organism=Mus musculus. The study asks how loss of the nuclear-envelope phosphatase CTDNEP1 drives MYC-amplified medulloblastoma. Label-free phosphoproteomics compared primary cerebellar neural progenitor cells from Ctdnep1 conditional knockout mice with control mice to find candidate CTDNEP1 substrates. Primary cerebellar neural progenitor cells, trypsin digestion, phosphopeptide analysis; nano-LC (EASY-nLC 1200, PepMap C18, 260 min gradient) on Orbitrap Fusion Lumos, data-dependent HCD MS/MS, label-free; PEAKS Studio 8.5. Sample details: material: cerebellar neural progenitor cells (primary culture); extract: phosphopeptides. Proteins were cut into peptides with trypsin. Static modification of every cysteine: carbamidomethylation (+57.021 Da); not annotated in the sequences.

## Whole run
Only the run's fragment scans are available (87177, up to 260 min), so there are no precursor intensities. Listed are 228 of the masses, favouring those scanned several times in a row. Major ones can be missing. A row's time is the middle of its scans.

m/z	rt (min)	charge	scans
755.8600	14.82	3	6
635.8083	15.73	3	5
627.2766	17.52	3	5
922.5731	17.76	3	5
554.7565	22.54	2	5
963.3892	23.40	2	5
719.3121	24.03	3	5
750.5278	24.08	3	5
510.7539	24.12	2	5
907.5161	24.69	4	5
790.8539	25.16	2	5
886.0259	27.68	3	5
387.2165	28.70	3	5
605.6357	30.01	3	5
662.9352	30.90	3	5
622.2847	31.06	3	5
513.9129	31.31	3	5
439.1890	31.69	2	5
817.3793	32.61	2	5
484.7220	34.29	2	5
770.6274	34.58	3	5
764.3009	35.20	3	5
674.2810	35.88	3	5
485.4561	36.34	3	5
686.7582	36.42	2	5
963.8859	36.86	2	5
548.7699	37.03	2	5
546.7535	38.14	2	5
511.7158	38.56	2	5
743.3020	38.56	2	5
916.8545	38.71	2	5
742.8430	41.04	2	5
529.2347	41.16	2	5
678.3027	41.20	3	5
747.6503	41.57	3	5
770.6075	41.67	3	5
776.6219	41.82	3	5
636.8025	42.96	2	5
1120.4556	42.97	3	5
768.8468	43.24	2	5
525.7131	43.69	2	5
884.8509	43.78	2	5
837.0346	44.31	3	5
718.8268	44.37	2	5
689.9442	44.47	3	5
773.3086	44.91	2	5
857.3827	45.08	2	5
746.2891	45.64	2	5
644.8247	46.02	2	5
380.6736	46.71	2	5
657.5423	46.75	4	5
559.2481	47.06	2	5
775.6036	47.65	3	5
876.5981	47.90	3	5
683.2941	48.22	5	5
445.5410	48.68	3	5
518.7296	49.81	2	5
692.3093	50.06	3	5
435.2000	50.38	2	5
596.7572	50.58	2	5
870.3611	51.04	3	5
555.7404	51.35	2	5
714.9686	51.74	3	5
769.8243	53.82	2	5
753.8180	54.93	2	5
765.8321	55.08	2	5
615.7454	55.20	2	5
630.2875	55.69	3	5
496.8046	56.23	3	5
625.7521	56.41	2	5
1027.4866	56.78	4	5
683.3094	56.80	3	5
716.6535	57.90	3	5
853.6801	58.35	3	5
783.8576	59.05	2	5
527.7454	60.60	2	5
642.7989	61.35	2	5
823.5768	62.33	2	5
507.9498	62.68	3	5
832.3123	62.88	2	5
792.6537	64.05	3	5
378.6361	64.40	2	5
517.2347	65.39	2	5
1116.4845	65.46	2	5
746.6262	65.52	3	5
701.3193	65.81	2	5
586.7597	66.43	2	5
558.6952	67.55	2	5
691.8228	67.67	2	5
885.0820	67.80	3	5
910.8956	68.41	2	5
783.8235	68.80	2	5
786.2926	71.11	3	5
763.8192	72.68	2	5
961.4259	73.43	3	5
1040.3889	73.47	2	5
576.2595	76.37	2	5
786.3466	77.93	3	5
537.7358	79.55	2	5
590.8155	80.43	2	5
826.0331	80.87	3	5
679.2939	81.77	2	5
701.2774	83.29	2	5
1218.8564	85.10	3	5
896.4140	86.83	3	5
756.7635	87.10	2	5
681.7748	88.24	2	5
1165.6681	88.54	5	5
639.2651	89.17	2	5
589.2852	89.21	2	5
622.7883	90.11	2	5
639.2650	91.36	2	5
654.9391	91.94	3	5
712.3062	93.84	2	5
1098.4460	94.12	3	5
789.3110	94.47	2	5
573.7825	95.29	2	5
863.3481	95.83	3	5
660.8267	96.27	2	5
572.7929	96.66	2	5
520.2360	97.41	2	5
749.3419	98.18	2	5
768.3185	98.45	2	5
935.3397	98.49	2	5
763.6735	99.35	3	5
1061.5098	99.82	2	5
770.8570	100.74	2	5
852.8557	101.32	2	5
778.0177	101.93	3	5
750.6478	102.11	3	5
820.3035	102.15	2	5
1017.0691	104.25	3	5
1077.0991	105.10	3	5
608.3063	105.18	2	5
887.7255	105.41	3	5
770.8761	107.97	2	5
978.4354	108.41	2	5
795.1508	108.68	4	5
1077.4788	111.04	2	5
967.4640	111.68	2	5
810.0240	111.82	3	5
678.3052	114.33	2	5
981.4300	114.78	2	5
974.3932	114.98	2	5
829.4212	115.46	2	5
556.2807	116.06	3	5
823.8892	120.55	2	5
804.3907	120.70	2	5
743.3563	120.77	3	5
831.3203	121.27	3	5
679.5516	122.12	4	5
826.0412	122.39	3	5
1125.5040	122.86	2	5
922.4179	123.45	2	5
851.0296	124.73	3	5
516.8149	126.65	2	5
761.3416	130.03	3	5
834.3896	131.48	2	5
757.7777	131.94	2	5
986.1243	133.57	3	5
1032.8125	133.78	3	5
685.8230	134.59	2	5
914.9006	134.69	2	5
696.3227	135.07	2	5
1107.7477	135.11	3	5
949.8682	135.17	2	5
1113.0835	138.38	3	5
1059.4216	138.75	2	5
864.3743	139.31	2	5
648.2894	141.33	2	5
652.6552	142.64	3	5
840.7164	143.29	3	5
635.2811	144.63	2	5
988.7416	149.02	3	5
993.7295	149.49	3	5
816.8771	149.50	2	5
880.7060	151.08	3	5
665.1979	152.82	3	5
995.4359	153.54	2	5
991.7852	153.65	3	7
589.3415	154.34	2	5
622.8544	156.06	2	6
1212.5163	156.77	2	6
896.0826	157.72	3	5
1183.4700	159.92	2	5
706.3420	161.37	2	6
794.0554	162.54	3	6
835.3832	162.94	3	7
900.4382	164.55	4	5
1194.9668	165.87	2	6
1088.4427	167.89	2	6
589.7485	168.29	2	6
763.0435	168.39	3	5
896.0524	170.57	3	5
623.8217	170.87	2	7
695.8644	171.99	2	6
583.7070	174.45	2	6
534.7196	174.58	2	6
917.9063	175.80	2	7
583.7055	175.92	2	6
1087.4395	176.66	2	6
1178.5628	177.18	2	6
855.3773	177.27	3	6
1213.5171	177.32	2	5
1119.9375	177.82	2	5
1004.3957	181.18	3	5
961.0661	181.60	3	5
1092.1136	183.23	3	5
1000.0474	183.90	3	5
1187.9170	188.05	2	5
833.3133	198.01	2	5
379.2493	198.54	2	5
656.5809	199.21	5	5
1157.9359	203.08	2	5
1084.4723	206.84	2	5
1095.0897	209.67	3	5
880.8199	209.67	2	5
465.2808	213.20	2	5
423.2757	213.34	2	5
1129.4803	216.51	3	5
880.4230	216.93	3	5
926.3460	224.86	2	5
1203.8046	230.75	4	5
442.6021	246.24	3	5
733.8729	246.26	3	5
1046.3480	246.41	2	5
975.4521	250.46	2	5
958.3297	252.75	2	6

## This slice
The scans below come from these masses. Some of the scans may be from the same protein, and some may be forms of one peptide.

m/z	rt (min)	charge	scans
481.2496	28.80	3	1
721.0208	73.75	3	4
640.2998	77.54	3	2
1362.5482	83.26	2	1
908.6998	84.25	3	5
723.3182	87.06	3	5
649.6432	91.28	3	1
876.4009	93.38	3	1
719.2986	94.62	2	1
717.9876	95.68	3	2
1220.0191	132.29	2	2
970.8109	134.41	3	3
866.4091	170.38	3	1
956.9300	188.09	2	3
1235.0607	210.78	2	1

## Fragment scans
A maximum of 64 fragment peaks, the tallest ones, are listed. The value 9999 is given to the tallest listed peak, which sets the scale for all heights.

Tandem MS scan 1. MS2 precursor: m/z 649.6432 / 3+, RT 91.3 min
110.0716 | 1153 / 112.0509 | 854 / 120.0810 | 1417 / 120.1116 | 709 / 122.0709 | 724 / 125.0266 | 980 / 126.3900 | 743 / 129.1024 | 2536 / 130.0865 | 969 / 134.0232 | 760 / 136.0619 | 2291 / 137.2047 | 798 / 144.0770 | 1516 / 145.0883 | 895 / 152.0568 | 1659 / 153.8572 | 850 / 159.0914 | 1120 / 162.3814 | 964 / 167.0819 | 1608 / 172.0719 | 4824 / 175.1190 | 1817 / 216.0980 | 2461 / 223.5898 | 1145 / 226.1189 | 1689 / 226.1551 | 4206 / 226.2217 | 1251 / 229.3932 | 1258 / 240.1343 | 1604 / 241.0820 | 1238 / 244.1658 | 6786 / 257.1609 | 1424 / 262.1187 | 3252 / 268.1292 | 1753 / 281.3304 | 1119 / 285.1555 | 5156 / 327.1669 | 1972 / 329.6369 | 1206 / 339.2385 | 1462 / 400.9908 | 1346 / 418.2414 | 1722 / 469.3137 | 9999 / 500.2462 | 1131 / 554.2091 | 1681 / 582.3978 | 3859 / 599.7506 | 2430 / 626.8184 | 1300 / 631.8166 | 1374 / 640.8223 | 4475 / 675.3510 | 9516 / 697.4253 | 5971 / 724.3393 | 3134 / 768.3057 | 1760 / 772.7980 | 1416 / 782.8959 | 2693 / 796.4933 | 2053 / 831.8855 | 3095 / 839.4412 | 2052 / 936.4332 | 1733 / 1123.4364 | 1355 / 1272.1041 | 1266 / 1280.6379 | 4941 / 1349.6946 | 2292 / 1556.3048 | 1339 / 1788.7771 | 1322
Ion assignments:
- 129.1024: y1-H2O
- 130.0865: y1-NH3
- 144.0770: a2
- 172.0719: b2
- 216.0980: int. SQ
- 226.1189: int. QP
- 226.1551: y2-H2O
- 244.1658: y2
- 257.1609: a3
- 268.1292: b3-NH3
- 285.1555: b3
- 339.2385: int. IPK
- 469.3137: y4
- 500.2462: b5
- 582.3978: y5
- 675.3510: y12-H3PO4(2+)
- 697.4253: y6
- 724.3393: y12(2+)
- 782.8959: y14-H3PO4(2+)
- 796.4933: y7
- 831.8855: y14(2+)
- 839.4412: y15-H3PO4(2+)
- 1349.6946: y12-H3PO4
Suggested sequence: NGLSQPS(+79.97)EEEVDIPKPK
Estimated probability: 0.99
Could also be: nothing close
From: Nucleolar RNA helicase 2 (Ddx21, Q9JIK5)

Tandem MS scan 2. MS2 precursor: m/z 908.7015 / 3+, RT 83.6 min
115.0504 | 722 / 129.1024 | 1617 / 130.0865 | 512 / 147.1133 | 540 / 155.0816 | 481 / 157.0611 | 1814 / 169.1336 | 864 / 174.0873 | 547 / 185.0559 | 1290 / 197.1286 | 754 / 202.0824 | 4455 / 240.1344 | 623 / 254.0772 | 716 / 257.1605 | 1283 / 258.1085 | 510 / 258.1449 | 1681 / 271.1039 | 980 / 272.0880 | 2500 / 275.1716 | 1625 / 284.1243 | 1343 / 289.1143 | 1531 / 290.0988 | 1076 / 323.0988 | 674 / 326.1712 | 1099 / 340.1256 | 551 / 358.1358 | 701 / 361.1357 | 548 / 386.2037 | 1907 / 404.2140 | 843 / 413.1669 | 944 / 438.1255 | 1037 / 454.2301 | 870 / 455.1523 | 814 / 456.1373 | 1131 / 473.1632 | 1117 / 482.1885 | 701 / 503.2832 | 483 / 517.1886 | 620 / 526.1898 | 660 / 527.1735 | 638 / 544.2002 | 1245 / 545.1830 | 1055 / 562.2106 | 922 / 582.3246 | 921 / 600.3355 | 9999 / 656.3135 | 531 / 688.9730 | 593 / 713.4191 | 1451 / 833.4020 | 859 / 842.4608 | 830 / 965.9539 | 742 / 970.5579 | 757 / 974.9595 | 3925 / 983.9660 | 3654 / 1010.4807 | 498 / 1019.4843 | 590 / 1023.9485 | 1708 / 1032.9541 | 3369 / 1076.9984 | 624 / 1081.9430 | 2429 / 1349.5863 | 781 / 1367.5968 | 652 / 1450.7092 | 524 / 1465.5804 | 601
Ion assignments:
- 129.1024: y1-H2O
- 130.0865: y1-NH3
- 147.1133: y1
- 155.0816: int. PG
- 169.1336: int. PV-CO
- 174.0873: a2
- 185.0559: b2-NH3
- 197.1286: int. PV
- 202.0824: b2
- 257.1605: y2-H2O
- 258.1085: int. EQ
- 258.1449: y2-NH3
- 271.1039: b3-H2O
- 272.0880: b3-NH3
- 275.1716: y2
- 284.1243: int. DAP
- 289.1143: b3
- 290.0988: int. SSD
- 326.1712: int. PVE
- 358.1358: b4-H2O
- 361.1357: int. SSDA
- 386.2037: y3-H2O
- 404.2140: y3
- 413.1669: int. PGEE
- 454.2301: int. PVEQ
- 473.1632: b5-H2O
- 503.2832: y4
- 544.2002: b6-H2O
- 545.1830: b6-NH3
- 562.2106: b6
- 582.3246: y5-H2O
- 600.3355: y5
- 713.4191: y6
- 842.4608: y7
- 970.5579: y8
- 1032.9541: y18-H3PO4(2+)
- 1081.9430: y18(2+)
Suggested sequence: SNSSDAPGEESS(+79.97)S(+79.97)ETEKEIPVEQK
Estimated probability: 0.20
Could also be: SNSSDAPGEES(+79.97)SS(+79.97)ETEKEIPVEQK 0.15; SNSSDAPGEESSS(+79.97)ET(+79.97)EKEIPVEQK 0.15; SNSSDAPGEES(+79.97)S(+79.97)SETEKEIPVEQK 0.15; something else 0.35
From: Nucleolar RNA helicase 2 (Ddx21, Q9JIK5), if the peptide is right

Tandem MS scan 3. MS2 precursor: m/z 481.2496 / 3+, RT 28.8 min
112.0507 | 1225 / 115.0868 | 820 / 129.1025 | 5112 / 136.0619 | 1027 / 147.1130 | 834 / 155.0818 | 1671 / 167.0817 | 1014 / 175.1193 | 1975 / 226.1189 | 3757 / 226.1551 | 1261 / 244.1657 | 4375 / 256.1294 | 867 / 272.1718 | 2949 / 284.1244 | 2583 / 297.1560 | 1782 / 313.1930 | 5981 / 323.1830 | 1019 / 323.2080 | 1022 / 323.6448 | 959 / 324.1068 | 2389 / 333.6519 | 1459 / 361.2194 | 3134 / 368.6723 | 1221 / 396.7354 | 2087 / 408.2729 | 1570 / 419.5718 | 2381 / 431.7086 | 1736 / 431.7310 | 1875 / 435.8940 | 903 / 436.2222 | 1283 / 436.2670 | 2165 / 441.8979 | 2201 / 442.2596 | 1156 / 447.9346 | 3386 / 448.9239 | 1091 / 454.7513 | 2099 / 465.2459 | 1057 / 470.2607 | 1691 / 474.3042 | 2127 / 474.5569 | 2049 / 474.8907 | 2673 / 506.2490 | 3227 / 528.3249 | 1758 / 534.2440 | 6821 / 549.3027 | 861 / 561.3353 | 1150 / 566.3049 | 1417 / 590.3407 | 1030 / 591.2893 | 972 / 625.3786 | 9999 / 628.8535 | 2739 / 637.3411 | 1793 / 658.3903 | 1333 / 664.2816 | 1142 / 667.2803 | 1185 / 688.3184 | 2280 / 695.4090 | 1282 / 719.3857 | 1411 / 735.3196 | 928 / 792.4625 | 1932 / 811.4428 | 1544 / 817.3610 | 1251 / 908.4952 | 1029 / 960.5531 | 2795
Ion assignments:
- 129.1025: y1-H2O
- 147.1130: y1
- 226.1551: y2-H2O
- 244.1657: y2
- 284.1244: int. PGE
- 313.1930: y5(2+)
- 323.1830: b3-H3PO4
- 324.1068: b2
- 436.2670: b4-H3PO4
- 454.7513: y8(2+)
- 506.2490: a4
- 528.3249: y4
- 534.2440: b4
- 590.3407: b6-H3PO4
- 625.3786: y5
- 688.3184: b6
- 719.3857: b7-H3PO4
- 811.4428: y7
- 817.3610: b7
- 908.4952: y8
Suggested sequence: RS(+79.97)PLPGEPQRPK
Estimated probability: 0.99
Could also be: nothing close
From: DNA fragmentation factor subunit alpha (Dffa, O54786)

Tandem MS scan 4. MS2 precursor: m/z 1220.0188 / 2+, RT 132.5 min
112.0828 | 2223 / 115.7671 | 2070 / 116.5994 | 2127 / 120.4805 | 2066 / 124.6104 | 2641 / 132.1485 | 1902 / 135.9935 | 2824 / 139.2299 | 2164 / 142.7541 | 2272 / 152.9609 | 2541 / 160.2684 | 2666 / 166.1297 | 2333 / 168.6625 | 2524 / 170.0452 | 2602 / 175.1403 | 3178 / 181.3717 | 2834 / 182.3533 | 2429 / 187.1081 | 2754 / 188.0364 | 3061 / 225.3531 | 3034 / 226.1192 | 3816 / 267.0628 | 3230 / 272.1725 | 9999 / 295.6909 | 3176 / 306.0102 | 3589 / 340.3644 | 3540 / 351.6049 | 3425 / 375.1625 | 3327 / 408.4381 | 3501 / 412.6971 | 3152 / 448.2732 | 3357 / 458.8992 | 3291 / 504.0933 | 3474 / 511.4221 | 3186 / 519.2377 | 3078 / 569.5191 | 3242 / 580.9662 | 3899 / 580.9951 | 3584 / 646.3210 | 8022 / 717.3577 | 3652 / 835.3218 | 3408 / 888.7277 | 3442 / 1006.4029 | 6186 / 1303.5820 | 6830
Ion assignments:
- 187.1081: b2
- 646.3210: y5
- 717.3577: y6
- 1303.5820: y12
Suggested sequence: SVLEPQAES(+79.97)DPEEGSSAPESWK
Estimated probability: 0.50
Could also be: S(+79.97)VLEPQAESDPEEGSSAPESWK 0.10; something else 0.40
From: Centrosomal AT-AC splicing factor (Cenatac, Q4VA36), if the peptide is right

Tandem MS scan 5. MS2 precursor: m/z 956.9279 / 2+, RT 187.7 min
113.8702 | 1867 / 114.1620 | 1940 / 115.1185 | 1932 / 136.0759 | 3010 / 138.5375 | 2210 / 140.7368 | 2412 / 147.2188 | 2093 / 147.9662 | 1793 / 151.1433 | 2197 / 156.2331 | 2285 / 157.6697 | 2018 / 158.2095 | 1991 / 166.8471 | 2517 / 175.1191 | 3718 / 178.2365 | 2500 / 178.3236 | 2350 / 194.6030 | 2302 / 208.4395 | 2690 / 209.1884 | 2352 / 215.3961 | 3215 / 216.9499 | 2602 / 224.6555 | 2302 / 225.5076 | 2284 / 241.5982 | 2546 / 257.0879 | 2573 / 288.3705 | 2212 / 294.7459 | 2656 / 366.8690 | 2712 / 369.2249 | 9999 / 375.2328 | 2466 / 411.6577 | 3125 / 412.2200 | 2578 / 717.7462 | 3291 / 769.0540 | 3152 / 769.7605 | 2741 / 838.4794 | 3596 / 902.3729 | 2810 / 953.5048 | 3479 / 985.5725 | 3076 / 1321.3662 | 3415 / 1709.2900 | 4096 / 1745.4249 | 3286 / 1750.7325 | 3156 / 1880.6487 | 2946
Ion assignments:
- 175.1191: y1
- 369.2249: y3
- 838.4794: y8
- 953.5048: y9
Suggested sequence: LSSAS(+79.97)S(+79.97)PGLDAGLVEPPR
Estimated probability: 0.30
Could also be: LSS(+79.97)ASS(+79.97)PGLDAGLVEPPR 0.10; LS(+79.97)SASS(+79.97)PGLDAGLVEPPR 0.10; something else 0.50
From: Neuronal PAS domain-containing protein 3 (Npas3, Q9QZQ0), if the peptide is right

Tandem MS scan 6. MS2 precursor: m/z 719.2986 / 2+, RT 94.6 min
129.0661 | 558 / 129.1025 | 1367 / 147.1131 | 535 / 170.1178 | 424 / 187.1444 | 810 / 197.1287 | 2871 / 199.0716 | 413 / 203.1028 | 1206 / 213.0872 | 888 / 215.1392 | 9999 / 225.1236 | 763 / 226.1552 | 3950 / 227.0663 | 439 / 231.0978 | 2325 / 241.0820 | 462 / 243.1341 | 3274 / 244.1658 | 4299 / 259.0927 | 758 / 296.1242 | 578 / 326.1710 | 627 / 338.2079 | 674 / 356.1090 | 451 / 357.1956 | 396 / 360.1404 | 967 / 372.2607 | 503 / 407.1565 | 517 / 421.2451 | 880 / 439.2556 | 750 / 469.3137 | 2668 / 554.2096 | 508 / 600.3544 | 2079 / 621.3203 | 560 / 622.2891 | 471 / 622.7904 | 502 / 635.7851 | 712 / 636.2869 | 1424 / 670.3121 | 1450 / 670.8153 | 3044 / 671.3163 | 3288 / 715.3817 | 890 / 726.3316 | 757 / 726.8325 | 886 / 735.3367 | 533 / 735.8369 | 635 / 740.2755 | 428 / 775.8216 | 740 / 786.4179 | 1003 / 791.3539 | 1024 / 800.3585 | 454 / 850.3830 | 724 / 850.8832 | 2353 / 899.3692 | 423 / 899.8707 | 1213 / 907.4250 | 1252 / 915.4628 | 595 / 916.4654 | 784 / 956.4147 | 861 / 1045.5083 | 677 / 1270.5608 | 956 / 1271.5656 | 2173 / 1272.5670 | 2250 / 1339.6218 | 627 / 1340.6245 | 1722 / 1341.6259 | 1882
Ion assignments:
- 129.1025: y1-H2O
- 147.1131: y1
- 226.1552: y2-H2O
- 244.1658: y2
- 296.1242: b3-H3PO4
- 372.2607: y3
- 469.3137: y4
- 554.2096: b5-H3PO4
- 600.3544: y5
- 670.3121: precursor-H3PO4(2+)
- 715.3817: y6
- 740.2755: b7-H3PO4
- 786.4179: y7
- 915.4628: y8
Suggested sequence: PS(+79.97)EEEADMPKPK
Estimated probability: 0.90
Could also be: nothing close
From: Nucleolar RNA helicase 2 (Ddx21, Q9JIK5)

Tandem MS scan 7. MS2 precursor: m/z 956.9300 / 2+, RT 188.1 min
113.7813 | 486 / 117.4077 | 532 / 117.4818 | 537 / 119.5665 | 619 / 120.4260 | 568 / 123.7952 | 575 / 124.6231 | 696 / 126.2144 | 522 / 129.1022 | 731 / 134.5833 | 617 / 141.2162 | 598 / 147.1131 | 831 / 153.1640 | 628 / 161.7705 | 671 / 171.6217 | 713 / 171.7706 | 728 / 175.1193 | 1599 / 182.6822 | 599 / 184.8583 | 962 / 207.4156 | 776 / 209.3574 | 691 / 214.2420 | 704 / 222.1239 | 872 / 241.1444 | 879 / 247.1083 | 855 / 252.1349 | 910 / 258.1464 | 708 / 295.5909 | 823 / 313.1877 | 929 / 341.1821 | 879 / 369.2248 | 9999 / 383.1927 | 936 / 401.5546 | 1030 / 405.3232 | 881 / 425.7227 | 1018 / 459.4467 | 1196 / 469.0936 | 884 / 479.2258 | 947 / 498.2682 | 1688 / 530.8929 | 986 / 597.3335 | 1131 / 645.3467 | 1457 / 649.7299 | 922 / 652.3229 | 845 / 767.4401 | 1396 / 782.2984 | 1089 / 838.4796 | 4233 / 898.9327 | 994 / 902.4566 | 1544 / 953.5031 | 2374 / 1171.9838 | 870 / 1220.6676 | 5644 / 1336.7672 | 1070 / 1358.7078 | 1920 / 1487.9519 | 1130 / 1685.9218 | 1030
Ion assignments:
- 175.1193: y1
- 341.1821: b4-H3PO4
- 369.2248: y3
- 383.1927: int. PGLD
- 498.2682: y4
- 597.3335: y5
- 645.3467: y13-H3PO4(2+)
- 767.4401: y7
- 838.4796: y8
- 953.5031: y9
- 1220.6676: y12
Suggested sequence: LS(+79.97)SASS(+79.97)PGLDAGLVEPPR
Estimated probability: 0.40
Could also be: LSS(+79.97)ASS(+79.97)PGLDAGLVEPPR 0.40; LSSAS(+79.97)S(+79.97)PGLDAGLVEPPR 0.15
From: Neuronal PAS domain-containing protein 3 (Npas3, Q9QZQ0)

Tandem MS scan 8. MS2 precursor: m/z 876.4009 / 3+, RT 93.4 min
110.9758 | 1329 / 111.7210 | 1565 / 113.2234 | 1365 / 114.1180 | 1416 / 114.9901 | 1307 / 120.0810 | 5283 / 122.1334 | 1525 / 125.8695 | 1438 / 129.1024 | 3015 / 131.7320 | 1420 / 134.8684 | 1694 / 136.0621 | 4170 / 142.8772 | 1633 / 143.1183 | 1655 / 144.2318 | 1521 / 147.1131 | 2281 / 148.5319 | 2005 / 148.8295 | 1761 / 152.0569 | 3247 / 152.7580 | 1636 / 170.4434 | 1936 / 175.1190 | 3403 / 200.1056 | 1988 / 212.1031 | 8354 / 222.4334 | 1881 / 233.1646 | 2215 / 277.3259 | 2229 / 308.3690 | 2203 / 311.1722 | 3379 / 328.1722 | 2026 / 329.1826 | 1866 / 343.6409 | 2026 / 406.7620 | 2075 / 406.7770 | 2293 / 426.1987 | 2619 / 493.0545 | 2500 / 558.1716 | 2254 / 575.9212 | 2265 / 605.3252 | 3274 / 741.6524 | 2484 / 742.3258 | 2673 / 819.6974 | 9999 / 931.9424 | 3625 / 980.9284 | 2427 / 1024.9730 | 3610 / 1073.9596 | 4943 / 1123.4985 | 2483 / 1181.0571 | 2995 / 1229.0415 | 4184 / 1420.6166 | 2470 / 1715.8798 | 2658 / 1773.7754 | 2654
Ion assignments:
- 129.1024: y1-H2O
- 143.1183: a2
- 147.1131: y1
- 311.1722: int. VPN
- 329.1826: int. AGSI
- 426.1987: int. PNVD
- 605.3252: y6
- 819.6974: y23(3+)
- 931.9424: y18-H3PO4(2+)
- 980.9284: y18(2+)
- 1024.9730: y20-H3PO4(2+)
- 1073.9596: y20(2+)
- 1123.4985: y21(2+)
- 1229.0415: y23(2+)
Suggested sequence: AVPNVDAGSIIS(+79.97)DTERSDDGKESGK
Estimated probability: 0.30
Could also be: AVPNVDAGSIISDTERS(+79.97)DDGKESGK 0.30; AVPNVDAGS(+79.97)IISDTERSDDGKESGK 0.15; AVPNVDAGSIISDT(+79.97)ERSDDGKESGK 0.10
From: Neurobeachin (Nbea, Q9EPN1)

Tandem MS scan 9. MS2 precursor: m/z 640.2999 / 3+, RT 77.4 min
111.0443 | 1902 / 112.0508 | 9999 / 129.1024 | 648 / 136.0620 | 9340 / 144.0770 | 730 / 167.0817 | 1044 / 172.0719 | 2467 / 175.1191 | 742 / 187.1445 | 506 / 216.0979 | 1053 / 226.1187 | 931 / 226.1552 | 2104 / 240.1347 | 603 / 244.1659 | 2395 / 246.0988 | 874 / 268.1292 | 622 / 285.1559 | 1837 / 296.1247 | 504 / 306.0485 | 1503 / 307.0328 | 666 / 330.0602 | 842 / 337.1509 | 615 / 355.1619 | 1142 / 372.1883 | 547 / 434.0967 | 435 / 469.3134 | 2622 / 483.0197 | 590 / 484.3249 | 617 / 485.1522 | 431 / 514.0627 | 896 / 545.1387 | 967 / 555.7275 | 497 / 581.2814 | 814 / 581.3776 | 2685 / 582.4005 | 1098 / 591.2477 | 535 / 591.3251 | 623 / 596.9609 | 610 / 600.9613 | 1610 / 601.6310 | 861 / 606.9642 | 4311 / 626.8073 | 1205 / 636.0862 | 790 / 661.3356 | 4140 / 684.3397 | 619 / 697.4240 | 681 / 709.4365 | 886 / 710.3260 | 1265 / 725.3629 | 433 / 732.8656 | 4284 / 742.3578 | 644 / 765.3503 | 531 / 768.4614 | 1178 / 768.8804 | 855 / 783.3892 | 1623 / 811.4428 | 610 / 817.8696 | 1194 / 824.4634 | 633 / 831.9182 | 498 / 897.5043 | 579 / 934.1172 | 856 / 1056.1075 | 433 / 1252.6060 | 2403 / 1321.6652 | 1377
Ion assignments:
- 129.1024: y1-H2O
- 144.0770: a2
- 172.0719: b2
- 226.1552: y2-H2O
- 244.1659: y2
- 268.1292: b3-NH3
- 285.1559: b3
- 355.1619: b4-NH3
- 372.1883: b4
- 469.3134: y4
- 582.4005: y5
- 661.3356: y12-H3PO4(2+)
- 697.4240: y6
- 710.3260: y12(2+)
- 725.3629: y13-H3PO4(2+)
- 765.3503: y13-H2O(2+)
- 768.4614: y7
- 768.8804: y14-H3PO4(2+)
- 817.8696: y14(2+)
- 897.5043: y8
- 1321.6652: y12-H3PO4
Suggested sequence: NGLSQPS(+79.97)EEEADIPKPK
Estimated probability: 0.99
Could also be: nothing close
From: Nucleolar RNA helicase 2 (Ddx21, Q9JIK5)

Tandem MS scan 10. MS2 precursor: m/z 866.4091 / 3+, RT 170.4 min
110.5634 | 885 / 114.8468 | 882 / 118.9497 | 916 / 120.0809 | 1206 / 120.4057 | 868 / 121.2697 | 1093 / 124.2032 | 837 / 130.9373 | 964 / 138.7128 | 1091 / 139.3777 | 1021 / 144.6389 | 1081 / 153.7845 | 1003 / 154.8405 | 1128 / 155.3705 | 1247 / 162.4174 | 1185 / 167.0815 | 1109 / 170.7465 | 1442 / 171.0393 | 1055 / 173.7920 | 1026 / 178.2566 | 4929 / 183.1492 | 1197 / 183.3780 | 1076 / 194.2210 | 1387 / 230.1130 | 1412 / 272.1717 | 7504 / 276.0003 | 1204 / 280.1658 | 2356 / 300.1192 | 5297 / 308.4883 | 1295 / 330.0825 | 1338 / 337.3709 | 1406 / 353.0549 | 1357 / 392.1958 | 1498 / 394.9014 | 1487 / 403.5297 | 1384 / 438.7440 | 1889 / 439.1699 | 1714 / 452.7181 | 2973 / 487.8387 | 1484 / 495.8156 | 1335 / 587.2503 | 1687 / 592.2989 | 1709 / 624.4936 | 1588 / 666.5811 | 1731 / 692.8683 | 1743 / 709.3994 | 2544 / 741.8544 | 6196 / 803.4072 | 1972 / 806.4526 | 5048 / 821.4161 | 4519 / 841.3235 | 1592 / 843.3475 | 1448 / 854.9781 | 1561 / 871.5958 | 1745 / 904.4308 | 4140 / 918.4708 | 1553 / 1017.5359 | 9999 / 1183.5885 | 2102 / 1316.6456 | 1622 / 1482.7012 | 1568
Ion assignments:
- 120.0809: immonium F
- 230.1130: int. TQ
- 272.1717: y2
- 300.1192: int. PSD
- 439.1699: y3
- 452.7181: y8(2+)
- 709.3994: y7-H3PO4
- 741.8544: y14-H3PO4(2+)
- 803.4072: b8-H2O
- 806.4526: y8-H3PO4
- 821.4161: b8
- 904.4308: y8
- 918.4708: b9
- 1017.5359: b10
- 1316.6456: b13
- 1482.7012: y14-H3PO4
Suggested sequence: KTQFSGTAPVPSDPLS(+79.97)PPLSAS(+79.97)PR
Estimated probability: 0.85
Could also be: something else 0.15
From: Neuronal PAS domain-containing protein 3 (Npas3, Q9QZQ0)

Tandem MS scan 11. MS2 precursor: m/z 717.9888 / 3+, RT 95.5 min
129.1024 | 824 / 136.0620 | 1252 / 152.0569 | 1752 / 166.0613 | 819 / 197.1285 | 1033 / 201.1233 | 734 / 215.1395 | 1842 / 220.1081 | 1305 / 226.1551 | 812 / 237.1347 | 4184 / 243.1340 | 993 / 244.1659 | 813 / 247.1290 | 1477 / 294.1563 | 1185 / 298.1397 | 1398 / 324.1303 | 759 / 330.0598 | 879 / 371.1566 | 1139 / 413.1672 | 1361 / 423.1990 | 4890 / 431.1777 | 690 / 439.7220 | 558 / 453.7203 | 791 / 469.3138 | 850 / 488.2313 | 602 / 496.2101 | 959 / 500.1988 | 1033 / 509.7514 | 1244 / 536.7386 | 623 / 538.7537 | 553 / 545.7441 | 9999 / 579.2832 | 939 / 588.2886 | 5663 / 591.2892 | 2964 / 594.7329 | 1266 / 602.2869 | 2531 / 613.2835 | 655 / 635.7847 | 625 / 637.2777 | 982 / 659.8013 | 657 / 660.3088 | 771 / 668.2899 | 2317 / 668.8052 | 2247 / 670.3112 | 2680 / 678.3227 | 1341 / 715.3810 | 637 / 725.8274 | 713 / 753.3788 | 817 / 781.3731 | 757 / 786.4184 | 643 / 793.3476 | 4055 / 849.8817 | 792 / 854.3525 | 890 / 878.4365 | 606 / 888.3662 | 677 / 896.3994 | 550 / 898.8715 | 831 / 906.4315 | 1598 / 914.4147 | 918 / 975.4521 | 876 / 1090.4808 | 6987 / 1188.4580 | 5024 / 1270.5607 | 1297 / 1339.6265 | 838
Compared with scan 6, the neutral mass is about 714.36 Da heavier. Shared peaks include scan 6's y2, y4, y6 and y7.
Ion assignments:
- 129.1024: y1-H2O
- 215.1395: a2
- 226.1551: y2-H2O
- 243.1340: b2
- 244.1659: y2
- 469.3138: y4
- 637.2777: y16(3+)
- 670.3112: y12-H3PO4(2+)
- 715.3810: y6
- 786.4184: y7
- 849.8817: y15-H3PO4(2+)
- 898.8715: y15(2+)
- 906.4315: y16-H3PO4(2+)
- 1339.6265: y12-H3PO4
Suggested sequence: EIITEEPS(+79.97)EEEADMPKPK
Estimated probability: 0.90
Could also be: nothing close
From: Nucleolar RNA helicase 2 (Ddx21, Q9JIK5)

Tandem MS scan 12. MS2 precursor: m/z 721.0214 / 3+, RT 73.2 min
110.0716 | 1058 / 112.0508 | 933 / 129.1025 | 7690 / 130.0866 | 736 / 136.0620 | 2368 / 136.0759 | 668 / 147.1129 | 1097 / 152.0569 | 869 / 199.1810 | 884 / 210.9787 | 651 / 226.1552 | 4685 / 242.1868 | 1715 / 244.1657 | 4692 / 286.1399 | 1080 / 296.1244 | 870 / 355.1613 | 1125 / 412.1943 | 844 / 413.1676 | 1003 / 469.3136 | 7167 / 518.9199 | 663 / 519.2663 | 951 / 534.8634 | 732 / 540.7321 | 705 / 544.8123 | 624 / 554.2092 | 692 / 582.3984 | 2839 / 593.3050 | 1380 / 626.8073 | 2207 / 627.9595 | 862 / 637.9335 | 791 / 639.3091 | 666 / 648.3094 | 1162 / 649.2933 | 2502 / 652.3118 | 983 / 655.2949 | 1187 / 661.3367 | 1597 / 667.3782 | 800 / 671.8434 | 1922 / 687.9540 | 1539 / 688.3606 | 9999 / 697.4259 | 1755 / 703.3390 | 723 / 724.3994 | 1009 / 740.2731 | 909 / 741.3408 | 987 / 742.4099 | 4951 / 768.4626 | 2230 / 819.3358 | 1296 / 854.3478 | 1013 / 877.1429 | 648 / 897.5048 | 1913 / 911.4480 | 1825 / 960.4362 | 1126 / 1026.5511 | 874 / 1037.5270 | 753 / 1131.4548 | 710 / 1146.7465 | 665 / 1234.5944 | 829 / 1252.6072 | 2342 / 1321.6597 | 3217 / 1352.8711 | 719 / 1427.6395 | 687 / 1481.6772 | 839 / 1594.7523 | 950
Against scan 9, this peptide measures about 242.16 Da heavier. The peaks in common include scan 9's y2, y4, y5, y6, y7 and y8.
Ion assignments:
- 129.1025: y1-H2O
- 130.0866: y1-NH3
- 147.1129: y1
- 226.1552: y2-H2O
- 242.1868: b2
- 244.1657: y2
- 286.1399: int. N(+0.98)GL
- 469.3136: y4
- 519.2663: b10-H3PO4(2+)
- 582.3984: y5
- 648.3094: b12-H3PO4(2+)
- 661.3367: y12-H2O(2+)
- 688.3606: precursor-H3PO4(3+)
- 697.4259: y6
- 724.3994: b7-H3PO4
- 741.3408: b14-H3PO4(2+)
- 768.4626: y7
- 897.5048: y8
- 911.4480: y17-H3PO4(2+)
- 960.4362: y17(2+)
- 1026.5511: y9
- 1037.5270: b10-H3PO4
- 1321.6597: y12-H2O
- 1481.6772: b14-H3PO4
- 1594.7523: b15-H3PO4
Suggested sequence: LKN(+0.98)GLS(+79.97)QPSEEEADIPKPK
Estimated probability: 0.85
Could also be: something else 0.15
From: Nucleolar RNA helicase 2 (Ddx21, Q9JIK5)

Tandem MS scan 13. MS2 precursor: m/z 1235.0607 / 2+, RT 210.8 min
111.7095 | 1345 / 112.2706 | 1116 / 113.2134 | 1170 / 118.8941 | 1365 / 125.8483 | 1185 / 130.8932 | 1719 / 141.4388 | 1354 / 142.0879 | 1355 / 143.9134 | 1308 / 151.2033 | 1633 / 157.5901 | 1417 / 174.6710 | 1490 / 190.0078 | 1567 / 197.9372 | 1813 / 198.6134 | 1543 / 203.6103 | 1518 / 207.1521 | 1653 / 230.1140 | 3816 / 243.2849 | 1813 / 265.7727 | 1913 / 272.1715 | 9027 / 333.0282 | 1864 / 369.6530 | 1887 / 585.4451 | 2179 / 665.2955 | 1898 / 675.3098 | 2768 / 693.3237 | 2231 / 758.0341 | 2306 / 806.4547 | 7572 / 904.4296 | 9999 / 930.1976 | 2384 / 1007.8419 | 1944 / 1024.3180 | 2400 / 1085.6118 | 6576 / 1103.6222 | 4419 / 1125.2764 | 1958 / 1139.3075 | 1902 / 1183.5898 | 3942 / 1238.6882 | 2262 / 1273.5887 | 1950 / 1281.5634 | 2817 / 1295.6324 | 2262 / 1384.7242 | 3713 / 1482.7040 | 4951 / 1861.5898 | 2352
Compared with scan 10, this peptide measures about 128.10 Da lighter. Shared peaks include that scan's y2 and y8. Moved by the same mass: scan 10's b8 to 693.3237 (b7 here).
Ion assignments:
- 230.1140: b2
- 272.1715: y2
- 675.3098: b7-H2O
- 693.3237: b7
- 806.4547: y8-H3PO4
- 904.4296: y8
- 1183.5898: y11-H3PO4
- 1281.5634: y11
- 1482.7040: y14-H3PO4
Suggested sequence: TQFSGTAPVPSDPLS(+79.97)PPLSAS(+79.97)PR
Estimated probability: 0.80
Could also be: TQFSGTAPVPSDPLS(+79.97)PPLS(+79.97)ASPR 0.05
From: Neuronal PAS domain-containing protein 3 (Npas3, Q9QZQ0)

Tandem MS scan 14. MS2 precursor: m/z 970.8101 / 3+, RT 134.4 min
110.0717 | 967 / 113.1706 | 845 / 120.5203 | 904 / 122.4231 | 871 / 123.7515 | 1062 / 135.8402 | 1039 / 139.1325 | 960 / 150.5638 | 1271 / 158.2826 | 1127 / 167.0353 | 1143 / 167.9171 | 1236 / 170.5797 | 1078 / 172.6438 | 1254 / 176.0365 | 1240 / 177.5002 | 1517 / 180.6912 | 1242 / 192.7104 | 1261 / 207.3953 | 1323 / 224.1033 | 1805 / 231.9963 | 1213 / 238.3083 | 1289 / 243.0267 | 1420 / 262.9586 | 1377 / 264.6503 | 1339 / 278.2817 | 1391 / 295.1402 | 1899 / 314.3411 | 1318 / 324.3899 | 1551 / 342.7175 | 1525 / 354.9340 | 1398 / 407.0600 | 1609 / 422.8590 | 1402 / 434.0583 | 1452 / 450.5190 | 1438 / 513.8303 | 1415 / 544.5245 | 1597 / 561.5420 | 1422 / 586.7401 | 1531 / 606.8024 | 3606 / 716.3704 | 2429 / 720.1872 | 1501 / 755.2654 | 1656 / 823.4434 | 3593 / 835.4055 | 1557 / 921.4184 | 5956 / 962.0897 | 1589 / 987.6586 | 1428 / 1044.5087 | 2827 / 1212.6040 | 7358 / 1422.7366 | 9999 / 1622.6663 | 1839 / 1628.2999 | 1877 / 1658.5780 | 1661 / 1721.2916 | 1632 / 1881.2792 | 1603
Ion assignments:
- 606.8024: y13(2+)
- 716.3704: y8
- 823.4434: b8-H3PO4
- 921.4184: b8
- 1044.5087: y11
- 1212.6040: y13
- 1422.7366: y15
Suggested sequence: RQS(+79.97)AGDLLPSAGPSAPLPAAEQGPGGTTAR
Estimated probability: 0.60
Could also be: something else 0.40
From: TBC1 domain family member 12 (Tbc1d12, Q6A039), if the peptide is right

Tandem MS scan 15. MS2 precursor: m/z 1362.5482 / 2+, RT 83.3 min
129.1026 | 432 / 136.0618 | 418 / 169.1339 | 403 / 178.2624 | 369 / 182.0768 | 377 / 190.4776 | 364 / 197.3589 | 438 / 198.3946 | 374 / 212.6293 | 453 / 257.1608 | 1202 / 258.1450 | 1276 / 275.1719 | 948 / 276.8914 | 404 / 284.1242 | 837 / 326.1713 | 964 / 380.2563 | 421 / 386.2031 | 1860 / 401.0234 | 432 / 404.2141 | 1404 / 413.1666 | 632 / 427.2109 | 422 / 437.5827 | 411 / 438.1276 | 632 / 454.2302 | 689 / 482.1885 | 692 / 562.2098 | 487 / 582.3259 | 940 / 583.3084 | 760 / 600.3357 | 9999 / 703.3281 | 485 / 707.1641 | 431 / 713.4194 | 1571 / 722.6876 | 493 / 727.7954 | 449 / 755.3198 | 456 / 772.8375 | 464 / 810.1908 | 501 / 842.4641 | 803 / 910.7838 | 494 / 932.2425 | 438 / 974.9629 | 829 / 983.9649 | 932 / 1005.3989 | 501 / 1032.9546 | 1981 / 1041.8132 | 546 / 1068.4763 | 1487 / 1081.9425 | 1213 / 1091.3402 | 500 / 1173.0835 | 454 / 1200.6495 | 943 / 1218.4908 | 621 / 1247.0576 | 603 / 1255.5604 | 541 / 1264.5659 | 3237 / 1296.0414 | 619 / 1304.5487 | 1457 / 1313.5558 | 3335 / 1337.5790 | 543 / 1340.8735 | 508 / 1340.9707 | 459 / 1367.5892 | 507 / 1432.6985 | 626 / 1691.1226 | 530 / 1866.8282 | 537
Ion assignments:
- 129.1026: y1-H2O
- 257.1608: y2-H2O
- 258.1450: y2-NH3
- 275.1719: y2
- 284.1242: int. DAP
- 326.1713: int. PVE
- 386.2031: y3-H2O
- 404.2141: y3
- 413.1666: int. PGEE
- 454.2302: int. PVEQ
- 562.2098: b6
- 582.3259: y5-H2O
- 583.3084: y5-NH3
- 600.3357: y5
- 713.4194: y6
- 842.4641: y7
- 1032.9546: y18-H3PO4(2+)
- 1068.4763: y19-H3PO4(2+)
- 1081.9425: y18(2+)
- 1200.6495: y10
- 1218.4908: y21(2+)
- 1313.5558: precursor-H3PO4(2+)
Suggested sequence: SNSSDAPGEESS(+79.97)S(+79.97)ETEKEIPVEQK
Estimated probability: 0.30
Could also be: SNSSDAPGEES(+79.97)S(+79.97)SETEKEIPVEQK 0.25; SNSSDAPGEES(+79.97)SS(+79.97)ETEKEIPVEQK 0.25; something else 0.20
From: Nucleolar RNA helicase 2 (Ddx21, Q9JIK5)

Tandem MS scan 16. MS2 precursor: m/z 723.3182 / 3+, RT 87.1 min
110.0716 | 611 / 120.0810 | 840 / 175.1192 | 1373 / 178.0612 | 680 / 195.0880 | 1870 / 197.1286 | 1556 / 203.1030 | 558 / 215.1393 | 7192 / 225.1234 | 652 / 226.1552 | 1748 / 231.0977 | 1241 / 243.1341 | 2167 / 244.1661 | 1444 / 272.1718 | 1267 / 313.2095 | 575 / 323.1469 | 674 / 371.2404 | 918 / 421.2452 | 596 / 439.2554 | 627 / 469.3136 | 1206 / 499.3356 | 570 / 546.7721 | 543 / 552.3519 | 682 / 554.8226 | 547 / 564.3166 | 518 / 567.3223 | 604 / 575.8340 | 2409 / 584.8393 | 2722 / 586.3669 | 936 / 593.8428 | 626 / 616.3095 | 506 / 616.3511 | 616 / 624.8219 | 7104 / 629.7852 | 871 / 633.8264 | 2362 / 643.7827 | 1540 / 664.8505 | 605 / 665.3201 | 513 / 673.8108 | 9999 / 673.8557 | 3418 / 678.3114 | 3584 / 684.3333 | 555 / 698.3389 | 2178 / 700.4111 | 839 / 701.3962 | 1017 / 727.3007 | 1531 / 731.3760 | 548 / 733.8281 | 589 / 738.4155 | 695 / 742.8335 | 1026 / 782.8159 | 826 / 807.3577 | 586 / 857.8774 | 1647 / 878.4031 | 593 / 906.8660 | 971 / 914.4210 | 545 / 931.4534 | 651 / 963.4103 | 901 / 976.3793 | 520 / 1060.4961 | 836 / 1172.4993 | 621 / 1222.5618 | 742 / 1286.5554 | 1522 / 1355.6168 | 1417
Against scan 11, the neutral mass is about 15.99 Da heavier. Shared peaks include that scan's b2, y2 and y4. Shifted by that mass, divided by the ion's charge: scan 11's y6 to 731.3760, y15(2+) to 906.8660.
Ion assignments:
- 215.1393: a2
- 225.1234: b2-H2O
- 226.1552: y2-H2O
- 243.1341: b2
- 244.1661: y2
- 439.2554: b4-H2O
- 469.3136: y4
- 552.3519: y5-CH4SO
- 616.3511: y5
- 629.7852: y11-H3PO4(2+)
- 678.3114: y12-H3PO4(2+)
- 727.3007: y12(2+)
- 731.3760: y6
- 738.4155: y7-CH4SO
- 742.8335: y13-H3PO4(2+)
- 782.8159: y13-H2O(2+)
- 807.3577: y14-H3PO4(2+)
- 857.8774: y15-H3PO4(2+)
- 906.8660: y15(2+)
- 914.4210: y8-NH3
- 931.4534: y8
- 963.4103: y16(2+)
- 1060.4961: y9
- 1355.6168: y12-H3PO4
Suggested sequence: EIITEEPS(+79.97)EEEADM(+15.99)PKPK
Estimated probability: 0.99
Could also be: nothing close
From: Nucleolar RNA helicase 2 (Ddx21, Q9JIK5)

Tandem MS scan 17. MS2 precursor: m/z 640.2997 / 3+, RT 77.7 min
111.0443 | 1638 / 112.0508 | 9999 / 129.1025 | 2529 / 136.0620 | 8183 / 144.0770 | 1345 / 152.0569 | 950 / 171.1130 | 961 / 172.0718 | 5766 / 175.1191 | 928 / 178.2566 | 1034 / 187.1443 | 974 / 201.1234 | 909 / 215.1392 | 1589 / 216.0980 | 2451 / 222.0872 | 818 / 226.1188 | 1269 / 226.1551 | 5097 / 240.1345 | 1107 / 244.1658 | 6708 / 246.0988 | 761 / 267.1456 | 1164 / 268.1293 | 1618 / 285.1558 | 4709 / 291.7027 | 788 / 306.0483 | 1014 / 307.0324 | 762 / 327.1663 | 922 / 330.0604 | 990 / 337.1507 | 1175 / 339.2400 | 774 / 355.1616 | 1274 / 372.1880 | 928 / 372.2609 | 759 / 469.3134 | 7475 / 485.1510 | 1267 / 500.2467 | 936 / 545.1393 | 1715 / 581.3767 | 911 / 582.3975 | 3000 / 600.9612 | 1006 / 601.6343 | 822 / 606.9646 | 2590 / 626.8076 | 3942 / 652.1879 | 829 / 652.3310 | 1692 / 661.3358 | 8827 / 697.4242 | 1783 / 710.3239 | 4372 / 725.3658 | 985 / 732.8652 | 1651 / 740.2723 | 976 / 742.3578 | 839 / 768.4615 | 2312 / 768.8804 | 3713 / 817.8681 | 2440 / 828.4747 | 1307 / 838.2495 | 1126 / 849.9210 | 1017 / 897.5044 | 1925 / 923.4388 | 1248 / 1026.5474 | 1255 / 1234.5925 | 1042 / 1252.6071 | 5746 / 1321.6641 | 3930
Same precursor as scan 9 and at about the same time. Shared peaks include that scan's y2, y4, y5, y6, y7, y8, y12(2+) and y14(2+).
Ion assignments:
- 129.1025: y1-H2O
- 144.0770: a2
- 171.1130: int. GL
- 172.0718: b2
- 201.1234: int. LS
- 216.0980: int. SQ
- 226.1188: int. QP
- 226.1551: y2-H2O
- 244.1658: y2
- 267.1456: b3-H2O
- 268.1293: b3-NH3
- 285.1558: b3
- 291.7027: y5(2+)
- 339.2400: int. IPK
- 355.1616: b4-NH3
- 372.1880: b4
- 372.2609: y3
- 469.3134: y4
- 500.2467: b5
- 582.3975: y5
- 652.1879: int. PS(+79.97)EEE
- 661.3358: y12-H3PO4(2+)
- 697.4242: y6
- 710.3239: y12(2+)
- 725.3658: y13-H3PO4(2+)
- 768.4615: y7
- 768.8804: y14-H3PO4(2+)
- 817.8681: y14(2+)
- 897.5044: y8
- 1026.5474: y9
- 1321.6641: y12-H3PO4
Suggested sequence: NGLSQPS(+79.97)EEEADIPKPK
Estimated probability: 0.99
Could also be: nothing close
From: Nucleolar RNA helicase 2 (Ddx21, Q9JIK5)

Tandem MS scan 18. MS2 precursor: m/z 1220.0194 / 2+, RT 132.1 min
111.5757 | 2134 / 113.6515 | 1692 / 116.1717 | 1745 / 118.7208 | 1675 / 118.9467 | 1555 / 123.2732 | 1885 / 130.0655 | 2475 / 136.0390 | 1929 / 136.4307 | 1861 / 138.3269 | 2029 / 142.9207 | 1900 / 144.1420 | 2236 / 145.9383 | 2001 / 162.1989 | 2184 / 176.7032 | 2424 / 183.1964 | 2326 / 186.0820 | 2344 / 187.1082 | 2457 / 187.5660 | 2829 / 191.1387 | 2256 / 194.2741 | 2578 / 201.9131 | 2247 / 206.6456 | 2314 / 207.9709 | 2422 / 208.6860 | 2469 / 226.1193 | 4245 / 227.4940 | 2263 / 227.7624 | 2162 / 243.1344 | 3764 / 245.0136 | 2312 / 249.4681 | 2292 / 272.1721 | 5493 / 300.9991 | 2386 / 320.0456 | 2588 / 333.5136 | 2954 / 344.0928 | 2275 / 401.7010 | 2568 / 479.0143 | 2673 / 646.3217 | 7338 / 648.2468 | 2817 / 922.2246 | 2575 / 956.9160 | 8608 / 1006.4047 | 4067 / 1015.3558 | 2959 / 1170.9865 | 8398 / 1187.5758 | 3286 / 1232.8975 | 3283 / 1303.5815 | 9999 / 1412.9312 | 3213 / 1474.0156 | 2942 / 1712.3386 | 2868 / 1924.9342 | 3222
Ion assignments:
- 187.1082: b2
- 646.3217: y5
- 956.9160: y18-H3PO4(2+)
- 1303.5815: y12
Suggested sequence: SVLEPQAES(+79.97)DPEEGSSAPESWK
Estimated probability: 0.55
Could also be: something else 0.45
From: Centrosomal AT-AC splicing factor (Cenatac, Q4VA36), if the peptide is right

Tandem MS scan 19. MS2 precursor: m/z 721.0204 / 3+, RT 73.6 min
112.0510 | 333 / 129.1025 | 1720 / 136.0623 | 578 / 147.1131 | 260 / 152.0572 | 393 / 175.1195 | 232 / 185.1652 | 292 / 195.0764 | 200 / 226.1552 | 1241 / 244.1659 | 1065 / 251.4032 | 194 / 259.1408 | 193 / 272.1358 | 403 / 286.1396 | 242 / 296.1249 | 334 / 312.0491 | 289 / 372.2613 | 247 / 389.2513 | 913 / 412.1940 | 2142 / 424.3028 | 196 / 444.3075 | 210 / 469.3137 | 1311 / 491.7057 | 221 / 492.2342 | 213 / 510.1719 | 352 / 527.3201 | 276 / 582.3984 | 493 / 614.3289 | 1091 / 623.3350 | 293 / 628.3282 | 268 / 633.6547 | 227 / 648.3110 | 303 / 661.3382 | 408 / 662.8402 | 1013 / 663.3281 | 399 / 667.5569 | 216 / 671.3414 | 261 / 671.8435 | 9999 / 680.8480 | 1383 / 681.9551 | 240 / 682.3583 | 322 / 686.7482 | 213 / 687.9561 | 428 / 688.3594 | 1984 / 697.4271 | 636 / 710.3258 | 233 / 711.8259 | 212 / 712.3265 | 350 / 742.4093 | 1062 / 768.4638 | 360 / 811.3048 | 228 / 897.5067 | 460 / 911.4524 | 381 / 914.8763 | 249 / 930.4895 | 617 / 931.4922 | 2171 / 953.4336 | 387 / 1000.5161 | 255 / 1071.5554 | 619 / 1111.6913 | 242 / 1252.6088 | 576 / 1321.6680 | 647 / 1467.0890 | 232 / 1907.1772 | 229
Same precursor as scan 12 and at about the same time. A modification may sit on another residue here, which would move the fragments between the two sites. Recurring here: scan 12's y1, y2, y4, y5, y6, y7 and y8.
Ion assignments:
- 129.1025: y1-H2O
- 147.1131: y1
- 226.1552: y2-H2O
- 244.1659: y2
- 286.1396: int. N(+0.98)GL
- 372.2613: y3
- 469.3137: y4
- 527.3201: b5
- 582.3984: y5
- 648.3110: b12-H3PO4(2+)
- 661.3382: y12-H3PO4(2+)
- 688.3594: precursor-H3PO4(3+)
- 697.4271: y6
- 710.3258: y12(2+)
- 742.4093: b7
- 768.4638: y7
- 897.5067: y8
- 911.4524: y17-H3PO4(2+)
- 1321.6680: y12-H3PO4
Suggested sequence: LKN(+0.98)GLSQPS(+79.97)EEEADIPKPK
Estimated probability: 0.90
Could also be: nothing close
From: Nucleolar RNA helicase 2 (Ddx21, Q9JIK5)

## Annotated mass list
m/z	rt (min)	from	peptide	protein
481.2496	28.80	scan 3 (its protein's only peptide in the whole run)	RS(+79.97)PLPGEPQRPK	Dffa (rests on one peptide)
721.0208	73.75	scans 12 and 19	LKN(+0.98)GLSQPS(+79.97)EEEADIPKPK	Ddx21
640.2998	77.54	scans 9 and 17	NGLSQPS(+79.97)EEEADIPKPK	Ddx21
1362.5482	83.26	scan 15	SNSSDAPGEESS(+79.97)S(+79.97)ETEKEIPVEQK (site uncertain)	Ddx21
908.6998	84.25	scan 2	SNSSDAPGEESS(+79.97)S(+79.97)ETEKEIPVEQK (only a guess)	Ddx21, if the peptide is right
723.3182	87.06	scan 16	EIITEEPS(+79.97)EEEADM(+15.99)PKPK	Ddx21
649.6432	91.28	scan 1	NGLSQPS(+79.97)EEEVDIPKPK	Ddx21
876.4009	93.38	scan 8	AVPNVDAGSIIS(+79.97)DTERSDDGKESGK (site uncertain)	Nbea
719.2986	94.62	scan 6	PS(+79.97)EEEADMPKPK	Ddx21
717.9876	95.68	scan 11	EIITEEPS(+79.97)EEEADMPKPK	Ddx21
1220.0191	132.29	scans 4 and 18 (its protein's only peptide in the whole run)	SVLEPQAES(+79.97)DPEEGSSAPESWK (uncertain)	Cenatac, if the peptide is right (rests on one peptide)
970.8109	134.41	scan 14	RQS(+79.97)AGDLLPSAGPSAPLPAAEQGPGGTTAR (uncertain)	Tbc1d12, if the peptide is right
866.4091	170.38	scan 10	KTQFSGTAPVPSDPLS(+79.97)PPLSAS(+79.97)PR	Npas3
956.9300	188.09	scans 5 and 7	LS(+79.97)SASS(+79.97)PGLDAGLVEPPR (site uncertain)	Npas3
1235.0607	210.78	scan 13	TQFSGTAPVPSDPLS(+79.97)PPLSAS(+79.97)PR (site uncertain)	Npas3

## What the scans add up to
- Scans 1, 6, 9, 11, 12, 15, 16, 17 and 19: 6 peptides of Nucleolar RNA helicase 2 (Ddx21, Q9JIK5). These scans cover residues 111-128, 147-165, 186-202 and 233-256 of its 851 residues. Scan 2 may belong here too.
- Scans 7, 10 and 13: 3 peptides of Neuronal PAS domain-containing protein 3 (Npas3, Q9QZQ0). These scans cover residues 622-639 and 732-755 of its 925 residues. Scan 5 may belong here too.